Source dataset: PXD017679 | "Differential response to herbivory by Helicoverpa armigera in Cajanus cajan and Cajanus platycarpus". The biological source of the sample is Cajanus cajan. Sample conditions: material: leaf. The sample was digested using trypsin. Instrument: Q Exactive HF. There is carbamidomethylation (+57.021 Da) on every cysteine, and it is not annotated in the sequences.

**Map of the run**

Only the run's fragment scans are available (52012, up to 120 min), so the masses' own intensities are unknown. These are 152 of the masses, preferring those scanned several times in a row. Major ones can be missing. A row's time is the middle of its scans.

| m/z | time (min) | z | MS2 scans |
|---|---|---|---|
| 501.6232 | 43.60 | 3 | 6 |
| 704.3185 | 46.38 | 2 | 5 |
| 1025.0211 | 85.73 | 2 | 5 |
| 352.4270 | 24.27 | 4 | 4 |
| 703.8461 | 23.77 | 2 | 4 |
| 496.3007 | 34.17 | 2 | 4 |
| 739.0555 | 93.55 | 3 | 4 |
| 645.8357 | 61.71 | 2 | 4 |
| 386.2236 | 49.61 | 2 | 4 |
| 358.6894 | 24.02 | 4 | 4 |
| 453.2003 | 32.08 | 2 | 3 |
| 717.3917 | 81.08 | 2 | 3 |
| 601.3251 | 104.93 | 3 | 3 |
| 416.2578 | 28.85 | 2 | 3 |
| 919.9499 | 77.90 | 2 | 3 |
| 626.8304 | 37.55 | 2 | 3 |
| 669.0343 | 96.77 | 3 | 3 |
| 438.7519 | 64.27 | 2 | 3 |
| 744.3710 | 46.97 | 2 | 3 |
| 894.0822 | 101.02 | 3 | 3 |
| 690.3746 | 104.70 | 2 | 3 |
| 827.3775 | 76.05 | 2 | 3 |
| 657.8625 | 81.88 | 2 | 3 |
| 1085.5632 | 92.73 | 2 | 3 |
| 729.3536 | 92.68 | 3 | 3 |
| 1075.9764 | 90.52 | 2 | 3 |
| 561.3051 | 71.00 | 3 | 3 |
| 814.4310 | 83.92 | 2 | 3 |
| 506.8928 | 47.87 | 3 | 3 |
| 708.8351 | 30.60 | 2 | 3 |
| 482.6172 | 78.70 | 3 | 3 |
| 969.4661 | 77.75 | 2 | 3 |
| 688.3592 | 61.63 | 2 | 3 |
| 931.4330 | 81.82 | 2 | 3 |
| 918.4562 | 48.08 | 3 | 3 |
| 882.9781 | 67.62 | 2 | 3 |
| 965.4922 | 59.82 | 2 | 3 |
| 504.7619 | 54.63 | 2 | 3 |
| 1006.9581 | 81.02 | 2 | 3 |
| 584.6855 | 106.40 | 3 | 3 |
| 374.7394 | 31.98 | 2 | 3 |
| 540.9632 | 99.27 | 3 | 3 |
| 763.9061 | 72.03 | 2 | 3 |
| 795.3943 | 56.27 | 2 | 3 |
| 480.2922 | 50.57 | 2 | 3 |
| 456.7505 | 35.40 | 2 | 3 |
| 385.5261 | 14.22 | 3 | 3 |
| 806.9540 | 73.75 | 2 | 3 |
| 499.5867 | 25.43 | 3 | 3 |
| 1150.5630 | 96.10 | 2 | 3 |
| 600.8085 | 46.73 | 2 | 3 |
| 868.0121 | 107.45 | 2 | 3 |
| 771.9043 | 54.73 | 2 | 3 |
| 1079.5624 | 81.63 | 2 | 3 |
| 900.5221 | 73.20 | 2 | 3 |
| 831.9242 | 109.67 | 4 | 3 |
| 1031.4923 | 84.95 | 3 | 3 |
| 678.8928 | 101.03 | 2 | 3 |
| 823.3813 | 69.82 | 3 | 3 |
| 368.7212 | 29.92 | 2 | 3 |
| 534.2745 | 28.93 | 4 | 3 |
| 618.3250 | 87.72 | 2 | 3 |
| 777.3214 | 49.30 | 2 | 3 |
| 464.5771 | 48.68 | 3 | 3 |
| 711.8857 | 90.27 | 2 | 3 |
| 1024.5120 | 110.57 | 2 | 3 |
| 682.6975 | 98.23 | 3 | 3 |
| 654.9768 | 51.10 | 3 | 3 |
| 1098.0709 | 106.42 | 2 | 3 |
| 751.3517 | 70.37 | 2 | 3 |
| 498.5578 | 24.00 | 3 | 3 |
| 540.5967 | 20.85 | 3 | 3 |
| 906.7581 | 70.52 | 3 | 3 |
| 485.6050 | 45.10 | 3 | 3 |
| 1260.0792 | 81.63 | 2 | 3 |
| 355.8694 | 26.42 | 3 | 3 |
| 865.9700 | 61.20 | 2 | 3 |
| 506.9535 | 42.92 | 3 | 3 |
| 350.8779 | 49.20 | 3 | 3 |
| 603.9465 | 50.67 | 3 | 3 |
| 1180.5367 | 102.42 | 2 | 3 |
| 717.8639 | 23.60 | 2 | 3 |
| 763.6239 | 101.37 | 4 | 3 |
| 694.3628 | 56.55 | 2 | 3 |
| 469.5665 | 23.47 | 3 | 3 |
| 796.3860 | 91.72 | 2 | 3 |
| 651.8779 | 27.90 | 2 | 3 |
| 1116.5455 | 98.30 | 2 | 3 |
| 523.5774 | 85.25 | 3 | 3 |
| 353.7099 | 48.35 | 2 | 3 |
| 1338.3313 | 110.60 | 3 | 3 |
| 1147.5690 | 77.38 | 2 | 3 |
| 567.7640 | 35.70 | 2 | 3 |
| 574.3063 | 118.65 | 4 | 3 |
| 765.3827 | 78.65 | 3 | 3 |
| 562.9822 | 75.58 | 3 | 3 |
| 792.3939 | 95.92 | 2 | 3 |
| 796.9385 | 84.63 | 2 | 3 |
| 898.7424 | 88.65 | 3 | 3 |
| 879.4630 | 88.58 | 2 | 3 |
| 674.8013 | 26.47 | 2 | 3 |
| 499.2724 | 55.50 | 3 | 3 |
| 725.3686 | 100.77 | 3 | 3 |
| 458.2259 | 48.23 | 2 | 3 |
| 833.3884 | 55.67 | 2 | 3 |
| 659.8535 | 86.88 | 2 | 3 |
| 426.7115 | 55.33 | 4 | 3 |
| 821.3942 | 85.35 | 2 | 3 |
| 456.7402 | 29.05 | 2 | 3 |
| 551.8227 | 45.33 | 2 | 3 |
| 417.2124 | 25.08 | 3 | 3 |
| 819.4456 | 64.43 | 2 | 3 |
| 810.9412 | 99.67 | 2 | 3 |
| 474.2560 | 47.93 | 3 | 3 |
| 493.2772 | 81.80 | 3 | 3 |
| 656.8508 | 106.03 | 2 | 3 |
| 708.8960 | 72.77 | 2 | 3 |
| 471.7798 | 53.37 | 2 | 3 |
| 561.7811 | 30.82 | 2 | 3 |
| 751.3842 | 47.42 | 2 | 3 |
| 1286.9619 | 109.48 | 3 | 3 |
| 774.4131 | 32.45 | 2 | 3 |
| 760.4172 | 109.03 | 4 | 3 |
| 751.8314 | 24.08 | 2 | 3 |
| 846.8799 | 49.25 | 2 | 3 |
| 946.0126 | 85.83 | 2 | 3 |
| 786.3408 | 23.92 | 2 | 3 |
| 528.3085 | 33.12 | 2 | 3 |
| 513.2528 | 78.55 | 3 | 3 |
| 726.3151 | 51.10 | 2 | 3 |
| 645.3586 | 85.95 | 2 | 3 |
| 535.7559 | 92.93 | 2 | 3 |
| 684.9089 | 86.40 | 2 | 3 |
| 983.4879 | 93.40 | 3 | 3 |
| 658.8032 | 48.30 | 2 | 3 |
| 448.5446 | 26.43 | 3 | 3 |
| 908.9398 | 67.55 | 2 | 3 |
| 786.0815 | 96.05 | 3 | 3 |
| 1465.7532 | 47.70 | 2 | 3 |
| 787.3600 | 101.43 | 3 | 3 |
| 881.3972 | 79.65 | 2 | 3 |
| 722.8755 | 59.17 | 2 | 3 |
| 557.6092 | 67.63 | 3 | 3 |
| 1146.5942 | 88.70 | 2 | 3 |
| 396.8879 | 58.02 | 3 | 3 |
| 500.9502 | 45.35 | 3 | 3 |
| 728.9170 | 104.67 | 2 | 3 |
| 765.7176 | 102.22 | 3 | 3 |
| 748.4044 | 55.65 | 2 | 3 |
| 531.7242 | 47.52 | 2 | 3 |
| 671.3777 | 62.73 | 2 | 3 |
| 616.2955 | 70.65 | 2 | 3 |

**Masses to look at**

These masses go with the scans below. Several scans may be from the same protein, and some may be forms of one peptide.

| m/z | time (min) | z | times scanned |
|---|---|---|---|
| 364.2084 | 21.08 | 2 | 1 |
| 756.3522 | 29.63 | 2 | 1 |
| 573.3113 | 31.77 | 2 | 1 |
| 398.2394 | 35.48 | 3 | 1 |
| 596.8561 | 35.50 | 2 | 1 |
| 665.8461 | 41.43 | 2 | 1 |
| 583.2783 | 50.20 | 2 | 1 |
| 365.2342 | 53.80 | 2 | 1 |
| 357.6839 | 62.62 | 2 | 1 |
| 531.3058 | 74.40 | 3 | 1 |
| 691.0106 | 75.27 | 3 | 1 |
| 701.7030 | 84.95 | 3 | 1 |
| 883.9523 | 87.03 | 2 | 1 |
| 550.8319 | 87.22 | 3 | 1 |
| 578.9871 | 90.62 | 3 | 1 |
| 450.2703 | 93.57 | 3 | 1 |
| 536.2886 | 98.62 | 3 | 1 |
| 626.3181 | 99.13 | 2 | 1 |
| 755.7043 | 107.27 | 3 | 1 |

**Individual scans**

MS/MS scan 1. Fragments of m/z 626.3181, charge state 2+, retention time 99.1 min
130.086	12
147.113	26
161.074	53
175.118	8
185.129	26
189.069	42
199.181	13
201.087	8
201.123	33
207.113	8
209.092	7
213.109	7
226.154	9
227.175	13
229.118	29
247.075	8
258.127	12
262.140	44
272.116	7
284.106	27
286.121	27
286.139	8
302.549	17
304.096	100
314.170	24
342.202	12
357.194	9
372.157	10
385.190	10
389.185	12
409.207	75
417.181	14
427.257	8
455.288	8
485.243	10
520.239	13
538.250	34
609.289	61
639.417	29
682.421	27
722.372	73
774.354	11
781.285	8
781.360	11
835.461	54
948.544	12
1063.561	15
ID: GMDLLLAEFDK
Conf.: almost certain
Not ruled out: none in contention
Peaks accounted for:
130.09 y1-NH3+
147.11 y1+
161.07 a2+
185.13 internal-LA
189.07 b2+
199.18 internal-LL-CO
201.09 internal-AE
201.12 internal-DL-CO
227.18 internal-LL
229.12 internal-DL
247.08 internal-MD
262.14 y2+
304.10 b3+
314.17 internal-LAE
342.20 internal-DLL
389.19 a4+
409.21 y3+
417.18 b4+
427.26 internal-LLAE
455.29 internal-DLLL
520.24 y4-H2O+
538.25 y4+
609.29 y5+
722.37 y6+
835.46 y7+
948.54 y8+
1063.56 y9+

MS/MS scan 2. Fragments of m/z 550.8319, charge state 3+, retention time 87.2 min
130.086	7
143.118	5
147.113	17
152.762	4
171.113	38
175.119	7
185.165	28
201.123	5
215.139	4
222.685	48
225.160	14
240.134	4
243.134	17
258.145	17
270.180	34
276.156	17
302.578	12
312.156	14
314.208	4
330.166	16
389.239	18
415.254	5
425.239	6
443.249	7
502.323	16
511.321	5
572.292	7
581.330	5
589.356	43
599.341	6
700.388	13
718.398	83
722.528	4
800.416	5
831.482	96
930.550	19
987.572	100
ID: no peptide assigned

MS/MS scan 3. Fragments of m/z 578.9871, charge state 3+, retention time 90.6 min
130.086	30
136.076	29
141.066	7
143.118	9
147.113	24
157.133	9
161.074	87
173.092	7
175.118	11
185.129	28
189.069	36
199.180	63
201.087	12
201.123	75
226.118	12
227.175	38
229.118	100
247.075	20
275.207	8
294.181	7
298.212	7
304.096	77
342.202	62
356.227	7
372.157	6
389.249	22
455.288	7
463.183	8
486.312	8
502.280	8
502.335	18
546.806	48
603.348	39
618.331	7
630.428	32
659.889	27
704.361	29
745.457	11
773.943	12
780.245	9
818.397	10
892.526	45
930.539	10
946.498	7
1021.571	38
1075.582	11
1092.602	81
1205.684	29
Compared with scan 1, the neutral mass is about 483.32 Da heavier. Recurring here: scan 1's b2+, b3+ and y1+. Shifted by that mass: scan 1's y2+ to 745.46 (y6+ here), y3+ to 892.53 (y7+ here), y4+ to 1021.57 (y8+ here), y5+ to 1092.60 (y9+ here), y6+ to 1205.68 (y10+ here).
ID: GMDLLLAEFDKINKK
Conf.: almost certain
Not ruled out: none in contention
Peaks accounted for:
130.09 y1-NH3+
147.11 y1+
157.13 internal-LA-CO
161.07 a2+
173.09 internal-AE-CO
185.13 internal-LA
189.07 b2+
199.18 internal-LL-CO
201.09 internal-AE
201.12 internal-DL-CO
227.18 internal-LL
229.12 internal-DL
247.08 internal-MD
275.21 y2+
298.21 internal-LLA
304.10 b3+
342.20 internal-DLL
356.23 internal-KIN
389.25 y3+
455.29 internal-DLLL
463.18 internal-AEFD
502.28 y8-H2O++
502.34 y4+
546.81 y9++
603.35 y10++
630.43 y5+
659.89 y11++
745.46 y6+
773.94 y13++
892.53 y7+
1021.57 y8+
1075.58 y9-NH3+
1092.60 y9+
1205.68 y10+

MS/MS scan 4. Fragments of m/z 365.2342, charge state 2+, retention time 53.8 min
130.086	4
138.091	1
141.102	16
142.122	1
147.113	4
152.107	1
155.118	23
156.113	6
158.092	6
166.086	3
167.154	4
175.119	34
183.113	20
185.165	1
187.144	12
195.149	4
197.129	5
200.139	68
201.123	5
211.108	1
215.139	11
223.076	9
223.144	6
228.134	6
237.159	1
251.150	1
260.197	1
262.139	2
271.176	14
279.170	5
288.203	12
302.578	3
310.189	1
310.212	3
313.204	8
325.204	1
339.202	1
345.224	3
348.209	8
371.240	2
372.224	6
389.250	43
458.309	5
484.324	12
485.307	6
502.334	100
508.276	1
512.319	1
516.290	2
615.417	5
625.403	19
ID: VAGITLR
Conf.: about even
Not ruled out: none in contention
Peaks accounted for:
158.09 y1-NH3+
175.12 y1+
187.14 internal-IT-CO
197.13 internal-IT-H2O
200.14 a3+
215.14 internal-IT
228.13 b3+
271.18 y2-NH3+
288.20 y2+
371.24 y3-H2O+
372.22 y3-NH3+
389.25 y3+
484.32 y4-H2O+
485.31 y4-NH3+
502.33 y4+

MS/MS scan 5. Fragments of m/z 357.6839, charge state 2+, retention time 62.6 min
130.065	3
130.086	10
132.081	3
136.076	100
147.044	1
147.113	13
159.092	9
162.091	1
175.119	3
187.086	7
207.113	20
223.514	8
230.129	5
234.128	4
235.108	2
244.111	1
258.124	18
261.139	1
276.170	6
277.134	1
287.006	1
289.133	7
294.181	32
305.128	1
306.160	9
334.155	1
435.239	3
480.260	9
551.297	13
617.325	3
ID: no reliable match

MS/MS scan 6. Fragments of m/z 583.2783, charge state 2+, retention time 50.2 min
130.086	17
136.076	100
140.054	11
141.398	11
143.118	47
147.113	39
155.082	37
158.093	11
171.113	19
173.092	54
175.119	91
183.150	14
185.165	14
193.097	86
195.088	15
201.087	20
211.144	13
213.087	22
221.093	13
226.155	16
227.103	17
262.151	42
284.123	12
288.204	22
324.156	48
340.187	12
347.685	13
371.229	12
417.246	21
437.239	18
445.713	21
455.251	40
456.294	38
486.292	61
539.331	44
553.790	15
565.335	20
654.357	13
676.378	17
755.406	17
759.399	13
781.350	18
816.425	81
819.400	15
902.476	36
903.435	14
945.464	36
ID: GYEGGGLDEIR
Conf.: highly likely
Not ruled out: none in contention
Peaks accounted for:
136.08 Imm-Y
158.09 y1-NH3+
175.12 y1+
193.10 a2+
221.09 b2+
288.20 y2+
417.25 y3+
759.40 y7+
816.43 y8+
945.46 y9+

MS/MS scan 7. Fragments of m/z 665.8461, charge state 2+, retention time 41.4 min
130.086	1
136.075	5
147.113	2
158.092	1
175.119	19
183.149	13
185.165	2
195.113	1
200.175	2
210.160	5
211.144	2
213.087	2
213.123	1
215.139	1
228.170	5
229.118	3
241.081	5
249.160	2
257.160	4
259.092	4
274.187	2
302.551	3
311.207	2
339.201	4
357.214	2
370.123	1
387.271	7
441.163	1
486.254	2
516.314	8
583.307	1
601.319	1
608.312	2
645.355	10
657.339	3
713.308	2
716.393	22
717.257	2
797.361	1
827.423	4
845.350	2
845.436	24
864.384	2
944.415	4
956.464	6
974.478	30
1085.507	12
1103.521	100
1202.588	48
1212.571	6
ID: KVEEEAEEIVR
Conf.: almost certain
Not ruled out: none in contention
Peaks accounted for:
158.09 y1-NH3+
175.12 y1+
200.18 a2+
210.16 b2-H2O+
211.14 b2-NH3+
228.17 b2+
229.12 internal-VE
241.08 internal-EE-H2O
257.16 y2-NH3+
259.09 internal-EE
274.19 y2+
339.20 b3-H2O+
357.21 b3+
387.27 y3+
486.25 b4+
516.31 y4+
645.36 y5+
716.39 y6+
797.36 b7-H2O+
827.42 y7-H2O+
845.44 y7+
944.42 b8+
956.46 y8-H2O+
974.48 y8+
1085.51 y9-H2O+
1103.52 y9+
1202.59 y10+

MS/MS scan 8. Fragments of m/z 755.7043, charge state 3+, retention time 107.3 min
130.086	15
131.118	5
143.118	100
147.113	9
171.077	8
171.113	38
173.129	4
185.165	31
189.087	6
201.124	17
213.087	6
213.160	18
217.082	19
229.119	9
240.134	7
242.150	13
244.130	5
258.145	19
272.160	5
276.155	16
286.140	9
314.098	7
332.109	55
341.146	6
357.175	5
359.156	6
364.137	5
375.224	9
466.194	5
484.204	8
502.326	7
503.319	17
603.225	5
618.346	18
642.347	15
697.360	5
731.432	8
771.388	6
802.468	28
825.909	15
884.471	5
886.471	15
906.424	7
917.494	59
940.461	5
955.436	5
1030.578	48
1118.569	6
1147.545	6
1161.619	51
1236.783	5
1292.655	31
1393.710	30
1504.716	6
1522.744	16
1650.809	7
ID: GLTDDLGAETMMIDALDKVEK
Conf.: almost certain
Not ruled out: none in contention
Peaks accounted for:
130.09 y1-NH3+
143.12 a2+
147.11 y1+
171.11 b2+
189.09 internal-TD-CO
201.12 internal-DL-CO
217.08 internal-TD
229.12 internal-DL
242.15 internal-LGA
244.13 internal-DK
258.15 y2-H2O+
272.16 b3+
276.16 y2+
286.14 internal-DLG
314.10 internal-TDD-H2O
332.11 internal-TDD
357.18 internal-DLGA
359.16 internal-GAET
364.14 internal-TMM
375.22 y3+
484.20 b5-H2O+
503.32 y4+
618.35 y5+
697.36 y12++
731.43 y6+
802.47 y7+
825.91 y15++
917.49 y8+
955.44 b10-H2O+
1030.58 y9+
1161.62 y10+
1292.66 y11+
1393.71 y12+
1522.74 y13+
1650.81 y15+

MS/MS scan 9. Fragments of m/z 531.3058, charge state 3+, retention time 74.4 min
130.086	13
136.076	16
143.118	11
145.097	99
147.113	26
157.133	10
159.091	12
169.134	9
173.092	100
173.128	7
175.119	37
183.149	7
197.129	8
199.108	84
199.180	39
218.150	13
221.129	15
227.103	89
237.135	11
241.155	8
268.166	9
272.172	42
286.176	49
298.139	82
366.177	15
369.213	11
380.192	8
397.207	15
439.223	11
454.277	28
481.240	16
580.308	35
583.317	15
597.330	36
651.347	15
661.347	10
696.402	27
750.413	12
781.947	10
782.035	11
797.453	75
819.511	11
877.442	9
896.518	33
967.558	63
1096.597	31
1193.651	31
ID: TAIIPEAVTLEHVAK
Conf.: almost certain
Not ruled out: none in contention
Peaks accounted for:
130.09 y1-NH3+
145.10 a2+
147.11 y1+
173.09 b2+
199.11 internal-PE-CO
218.15 y2+
227.10 internal-PE
237.14 internal-HV
268.17 b3-H2O+
286.18 b3+
298.14 internal-PEA
366.18 internal-EHV
380.19 internal-LEH
397.21 internal-PEAV
454.28 y4+
481.24 internal-TLEH
583.32 y5+
597.33 y11++
797.45 y7+
967.56 y9+
1096.60 y10+
1193.65 y11+

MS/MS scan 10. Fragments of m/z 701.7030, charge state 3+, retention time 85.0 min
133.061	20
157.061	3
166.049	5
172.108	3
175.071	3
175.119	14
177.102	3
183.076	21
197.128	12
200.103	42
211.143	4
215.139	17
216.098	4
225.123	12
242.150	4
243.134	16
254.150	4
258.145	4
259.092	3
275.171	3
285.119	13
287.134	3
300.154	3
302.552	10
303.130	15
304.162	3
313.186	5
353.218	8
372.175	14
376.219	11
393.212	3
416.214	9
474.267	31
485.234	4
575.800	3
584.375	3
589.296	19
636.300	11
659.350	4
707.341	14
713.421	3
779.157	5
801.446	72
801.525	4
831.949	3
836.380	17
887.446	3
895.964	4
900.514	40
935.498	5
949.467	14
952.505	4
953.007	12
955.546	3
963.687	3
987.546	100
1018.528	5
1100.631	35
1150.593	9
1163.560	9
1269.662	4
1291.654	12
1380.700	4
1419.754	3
ID: AQLEELKKDVLEAMETQK
Conf.: almost certain
Not ruled out: none in contention
Peaks accounted for:
172.11 a2+
183.08 b2-NH3+
200.10 b2+
258.15 y2-NH3+
275.17 y2+
313.19 b3+
372.18 internal-LEE
376.22 y3+
636.30 y5+
707.34 y6+
836.38 y7+
887.45 y15-NH3++
895.96 y15++
949.47 y8+
952.51 y16++
1163.56 y10+
1291.65 y11+
1419.75 y12+

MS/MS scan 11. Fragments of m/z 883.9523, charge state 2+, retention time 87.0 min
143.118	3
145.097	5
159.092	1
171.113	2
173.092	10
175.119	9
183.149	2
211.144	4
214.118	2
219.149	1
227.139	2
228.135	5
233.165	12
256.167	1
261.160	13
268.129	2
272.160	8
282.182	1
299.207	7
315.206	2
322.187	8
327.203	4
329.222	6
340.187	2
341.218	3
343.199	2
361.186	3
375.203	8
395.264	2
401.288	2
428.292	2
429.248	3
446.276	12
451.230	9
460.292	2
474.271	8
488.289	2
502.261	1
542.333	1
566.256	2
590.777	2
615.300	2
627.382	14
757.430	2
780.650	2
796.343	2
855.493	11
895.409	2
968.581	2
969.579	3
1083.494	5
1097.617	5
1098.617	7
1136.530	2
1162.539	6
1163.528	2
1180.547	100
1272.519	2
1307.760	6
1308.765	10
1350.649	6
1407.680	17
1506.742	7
ID: MQPHQSSRIDLGELR
Conf.: less likely
Not ruled out: none in contention
Peaks accounted for:
175.12 y1+
474.27 y4+
590.78 b10++
796.34 b7+
1162.54 b10-H2O+
1163.53 b10-NH3+
1180.55 b10+
1350.65 b12+

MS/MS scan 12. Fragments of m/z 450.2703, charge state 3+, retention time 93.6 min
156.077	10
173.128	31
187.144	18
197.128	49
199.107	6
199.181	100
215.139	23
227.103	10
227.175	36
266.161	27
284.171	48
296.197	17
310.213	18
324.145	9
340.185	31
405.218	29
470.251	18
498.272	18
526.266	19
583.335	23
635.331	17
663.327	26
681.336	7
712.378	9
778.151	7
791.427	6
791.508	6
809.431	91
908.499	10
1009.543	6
ID: LLITVPELWHK
Conf.: almost certain
Not ruled out: none in contention
Peaks accounted for:
187.14 internal-IT-CO
197.13 internal-VP
199.11 internal-PE-CO
199.18 a2+
215.14 internal-IT
227.10 internal-PE
227.18 b2+
266.16 y2-H2O+
284.17 y2+
324.15 internal-WH
340.19 internal-PEL
405.22 y6++
470.25 y3+
526.27 internal-PELW
583.34 y4+
663.33 internal-PELWH
712.38 y5+
791.43 y6-H2O+
809.43 y6+
908.50 y7+
1009.54 y8+

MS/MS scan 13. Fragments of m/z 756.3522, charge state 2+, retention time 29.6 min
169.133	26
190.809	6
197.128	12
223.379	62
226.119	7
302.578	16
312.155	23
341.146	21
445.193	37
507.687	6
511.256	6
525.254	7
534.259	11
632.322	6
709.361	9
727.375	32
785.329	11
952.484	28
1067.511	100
ID: RKPDETPQDPVDD
Conf.: highly likely
Not ruled out: none in contention
Peaks accounted for:
169.13 internal-PV-CO
197.13 internal-PV
226.12 internal-PQ
312.16 internal-DPV
341.15 internal-PQD
445.19 y4+
525.25 b9-H2O++
534.26 b9++
632.32 b11++
709.36 b6-H2O+
727.38 b6+
785.33 y7+
952.48 b8+
1067.51 b9+

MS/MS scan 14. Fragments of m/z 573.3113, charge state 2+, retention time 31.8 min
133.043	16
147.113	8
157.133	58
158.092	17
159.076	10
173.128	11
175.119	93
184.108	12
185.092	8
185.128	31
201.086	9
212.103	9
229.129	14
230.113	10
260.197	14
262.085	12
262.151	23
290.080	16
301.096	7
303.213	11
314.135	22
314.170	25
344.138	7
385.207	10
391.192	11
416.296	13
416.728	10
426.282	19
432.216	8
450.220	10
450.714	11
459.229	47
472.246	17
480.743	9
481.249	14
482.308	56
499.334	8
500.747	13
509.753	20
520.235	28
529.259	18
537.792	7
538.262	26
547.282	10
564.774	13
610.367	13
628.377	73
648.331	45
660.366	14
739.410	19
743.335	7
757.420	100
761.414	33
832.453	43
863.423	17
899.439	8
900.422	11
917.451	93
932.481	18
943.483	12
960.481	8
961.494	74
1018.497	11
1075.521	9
ID: AIEALKEESR
Conf.: almost certain
Not ruled out: none in contention
Peaks accounted for:
157.13 a2+
158.09 y1-NH3+
175.12 y1+
185.13 b2+
262.15 y2+
314.17 b3+
385.21 b4+
391.19 y3+
416.73 y7++
472.25 y8-H2O++
481.25 y8++
520.24 y4+
537.79 y9++
648.33 y5+
761.41 y6+
832.45 y7+
943.48 y8-H2O+
961.49 y8+

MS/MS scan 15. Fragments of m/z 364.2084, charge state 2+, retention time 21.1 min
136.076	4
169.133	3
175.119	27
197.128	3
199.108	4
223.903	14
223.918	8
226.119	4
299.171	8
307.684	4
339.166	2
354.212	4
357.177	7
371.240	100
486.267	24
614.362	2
ID: not identified

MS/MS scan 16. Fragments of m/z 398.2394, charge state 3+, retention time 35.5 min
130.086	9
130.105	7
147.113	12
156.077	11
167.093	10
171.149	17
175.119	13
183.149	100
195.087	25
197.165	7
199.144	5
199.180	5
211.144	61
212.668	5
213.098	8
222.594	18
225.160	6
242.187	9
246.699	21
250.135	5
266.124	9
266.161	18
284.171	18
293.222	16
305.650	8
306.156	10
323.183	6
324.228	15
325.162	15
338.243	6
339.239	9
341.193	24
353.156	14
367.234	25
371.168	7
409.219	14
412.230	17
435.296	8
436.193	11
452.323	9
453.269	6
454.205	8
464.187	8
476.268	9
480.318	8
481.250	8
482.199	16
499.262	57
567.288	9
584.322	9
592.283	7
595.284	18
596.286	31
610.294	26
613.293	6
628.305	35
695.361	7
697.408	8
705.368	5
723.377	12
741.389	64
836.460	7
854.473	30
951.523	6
ID: LKPLLESAGHK
Conf.: about even
Not ruled out: LKPLIESAGHK (about even)
Fragments explained for the leading candidate:
130.09 y1-NH3+
147.11 y1+
225.16 b2-NH3+
242.19 b2+
250.14 y5++
266.12 internal-AGH
266.16 y2-H2O+
284.17 y2+
305.65 y6-H2O++
323.18 y3-H2O+
324.23 internal-PLL
339.24 b3+
341.19 y3+
353.16 internal-SAGH
412.23 y4+
435.30 b4-NH3+
452.32 b4+
453.27 internal-PLLE
476.27 y9++
481.25 y5-H2O+
499.26 y5+
610.29 y6-H2O+
628.31 y6+
723.38 y7-H2O+
741.39 y7+
836.46 y8-H2O+
854.47 y8+
951.52 y9+

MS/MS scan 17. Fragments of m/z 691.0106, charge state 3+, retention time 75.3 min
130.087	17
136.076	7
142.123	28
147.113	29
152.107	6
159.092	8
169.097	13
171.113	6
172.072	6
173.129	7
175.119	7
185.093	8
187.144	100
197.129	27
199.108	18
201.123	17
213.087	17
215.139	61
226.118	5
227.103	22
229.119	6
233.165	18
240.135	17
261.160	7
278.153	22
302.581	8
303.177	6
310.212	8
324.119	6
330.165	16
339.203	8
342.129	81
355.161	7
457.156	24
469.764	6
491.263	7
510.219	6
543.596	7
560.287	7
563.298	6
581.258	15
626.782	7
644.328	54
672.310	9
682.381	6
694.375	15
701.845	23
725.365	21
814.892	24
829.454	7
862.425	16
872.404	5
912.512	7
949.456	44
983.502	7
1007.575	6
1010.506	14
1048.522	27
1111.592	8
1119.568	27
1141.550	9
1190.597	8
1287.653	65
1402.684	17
ID: ITIDPEDPAAVSHYANVMK
Conf.: almost certain
Not ruled out: none in contention
Peaks accounted for:
130.09 y1-NH3+
136.08 Imm-Y
147.11 y1+
169.10 internal-PA
171.11 internal-AV
185.09 internal-DP-CO
187.14 a2+
197.13 b2-H2O+
199.11 internal-PE-CO
201.12 internal-ID-CO
213.09 internal-DP
215.14 b2+
227.10 internal-PE
229.12 internal-ID
240.14 internal-PAA
278.15 y2+
310.21 b3-H2O+
324.12 internal-DPE-H2O
330.17 internal-TID
339.20 internal-PAAV
342.13 internal-DPE
355.16 internal-DPAA
457.16 internal-DPED
491.26 y4+
510.22 internal-PEDPA
560.29 y10++
581.26 internal-PEDPAA
644.33 y12++
701.85 y13++
725.37 y6+
814.89 y15++
862.43 y7+
872.40 y16++
949.46 y8+
1048.52 y9+
1119.57 y10+
1190.60 y11+
1287.65 y12+
1402.68 y13+

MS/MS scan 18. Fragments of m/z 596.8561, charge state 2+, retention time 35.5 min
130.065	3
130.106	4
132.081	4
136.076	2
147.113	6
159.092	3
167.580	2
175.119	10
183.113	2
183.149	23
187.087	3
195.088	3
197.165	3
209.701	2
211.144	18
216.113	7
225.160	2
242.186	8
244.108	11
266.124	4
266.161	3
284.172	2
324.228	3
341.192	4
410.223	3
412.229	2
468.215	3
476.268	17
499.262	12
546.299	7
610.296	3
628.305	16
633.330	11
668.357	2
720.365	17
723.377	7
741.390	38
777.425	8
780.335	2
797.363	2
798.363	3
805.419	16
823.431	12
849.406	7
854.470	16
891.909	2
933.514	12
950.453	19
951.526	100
ID: LKPLLESAGHK
Conf.: about even
Not ruled out: LKPLIESAGHK (about even)
Fragments explained for the leading candidate:
147.11 y1+
183.15 internal-PL-CO
195.09 internal-GH
211.14 internal-PL
225.16 b2-NH3+
242.19 b2+
266.12 internal-AGH
266.16 y2-H2O+
284.17 y2+
324.23 internal-PLL
341.19 y3+
412.23 y4+
476.27 y9++
499.26 y5+
610.30 y6-H2O+
628.31 y6+
723.38 y7-H2O+
741.39 y7+
854.47 y8+
933.51 y9-H2O+
951.53 y9+
Another precursor seems to contribute: GWTESSSANVR, 2+, precursor 597.28. Ions: y1+ 175.12, b2+ 244.11, y5+ 546.30, y6+ 633.33, y7+ 720.37, y8+ 849.41, y9+ 950.45

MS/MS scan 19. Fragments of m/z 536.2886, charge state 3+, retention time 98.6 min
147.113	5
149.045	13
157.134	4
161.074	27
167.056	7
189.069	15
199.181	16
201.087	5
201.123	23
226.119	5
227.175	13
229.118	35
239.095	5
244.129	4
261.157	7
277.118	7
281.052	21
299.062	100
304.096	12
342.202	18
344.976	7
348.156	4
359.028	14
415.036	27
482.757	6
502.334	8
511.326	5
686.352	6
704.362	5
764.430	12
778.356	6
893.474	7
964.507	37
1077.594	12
Against scan 3, the neutral mass is about 128.10 Da lighter. Shared peaks include scan 3's b2+, b3+ and y1+. Shifted by that mass: scan 3's y3+ to 261.16 (y2+ here), y5+ to 502.33 (y4+ here), y7+ to 764.43 (y6+ here), y8+ to 893.47 (y7+ here), y9+ to 964.51 (y8+ here).
ID: GMDLLLAEFDKINK
Conf.: almost certain
Not ruled out: none in contention
Peaks accounted for:
147.11 y1+
161.07 a2+
189.07 b2+
244.13 y2-NH3+
261.16 y2+
304.10 b3+
342.20 internal-DLL
348.16 internal-AEF
482.76 y8++
502.33 y4+
764.43 y6+
893.47 y7+
964.51 y8+
1077.59 y9+

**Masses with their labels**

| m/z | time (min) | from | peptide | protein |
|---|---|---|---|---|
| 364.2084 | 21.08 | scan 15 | no label | - |
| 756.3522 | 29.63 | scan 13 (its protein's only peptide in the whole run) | RKPDETPQDPVDD | Universal stress protein A-like protein (A0A151RYQ8) (rests on one peptide) |
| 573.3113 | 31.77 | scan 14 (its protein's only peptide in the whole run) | AIEALKEESR | indole-3-acetaldehyde oxidase (A0A151TVH6) (rests on one peptide) |
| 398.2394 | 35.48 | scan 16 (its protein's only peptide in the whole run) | LKPLLESAGHK (I or L uncertain) | (S)-hydroxynitrile lyase (A0A151TI12) (rests on one peptide) |
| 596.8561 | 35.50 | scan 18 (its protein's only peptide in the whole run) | LKPLLESAGHK (I or L uncertain) | (S)-hydroxynitrile lyase (A0A151TI12) (rests on one peptide) |
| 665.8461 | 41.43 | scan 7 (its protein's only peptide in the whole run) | KVEEEAEEIVR | Synechocystis YCF37 (A0A151TI25) (rests on one peptide) |
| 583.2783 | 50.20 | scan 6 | GYEGGGLDEIR | Protein unc-84 isogeny B (A0A151QPL8) |
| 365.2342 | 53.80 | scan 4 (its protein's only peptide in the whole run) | VAGITLR (uncertain) | DNA-damage-repair/toleration protein DRT100 family (A0A151TVW7), if the peptide is right (rests on one peptide) |
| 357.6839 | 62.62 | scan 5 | no label | - |
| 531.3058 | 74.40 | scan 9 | TAIIPEAVTLEHVAK | Protein unc-84 isogeny B (A0A151QPL8) |
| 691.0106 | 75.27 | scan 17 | ITIDPEDPAAVSHYANVMK | ATP synthase 24 kDa subunit, mitochondrial (A0A151TKJ5) |
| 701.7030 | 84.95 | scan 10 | AQLEELKKDVLEAMETQK | ATP synthase 24 kDa subunit, mitochondrial (A0A151TKJ5) |
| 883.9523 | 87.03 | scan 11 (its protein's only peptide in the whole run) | MQPHQSSRIDLGELR (only a guess) | Transcriptional adapter 1 (A0A151SQW3), if the peptide is right (rests on one peptide) |
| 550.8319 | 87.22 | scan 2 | no label | - |
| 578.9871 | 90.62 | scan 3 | GMDLLLAEFDKINKK | ATP synthase 24 kDa subunit, mitochondrial (A0A151TKJ5) |
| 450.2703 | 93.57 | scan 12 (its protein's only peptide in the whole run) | LLITVPELWHK | 4-coumarate--CoA ligase-like 7 (A0A151TNK3) (rests on one peptide) |
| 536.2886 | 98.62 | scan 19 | GMDLLLAEFDKINK | ATP synthase 24 kDa subunit, mitochondrial (A0A151TKJ5) |
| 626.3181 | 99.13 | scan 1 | GMDLLLAEFDK | ATP synthase 24 kDa subunit, mitochondrial (A0A151TKJ5) |
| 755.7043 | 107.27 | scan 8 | GLTDDLGAETMMIDALDKVEK | ATP synthase 24 kDa subunit, mitochondrial (A0A151TKJ5) |

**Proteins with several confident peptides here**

- Scans 1, 3, 8, 10, 17 and 19: 6 peptides of ATP synthase 24 kDa subunit, mitochondrial (KK1_023912, A0A151TKJ5). These scans cover residues 69-87, 131-151, 164-178 and 200-217 of its 240 residues.
- Scans 6 and 9: 2 peptides of Protein unc-84 isogeny B (KK1_047108, A0A151QPL8). These scans cover residues 249-259 and 349-363 of its 464 residues.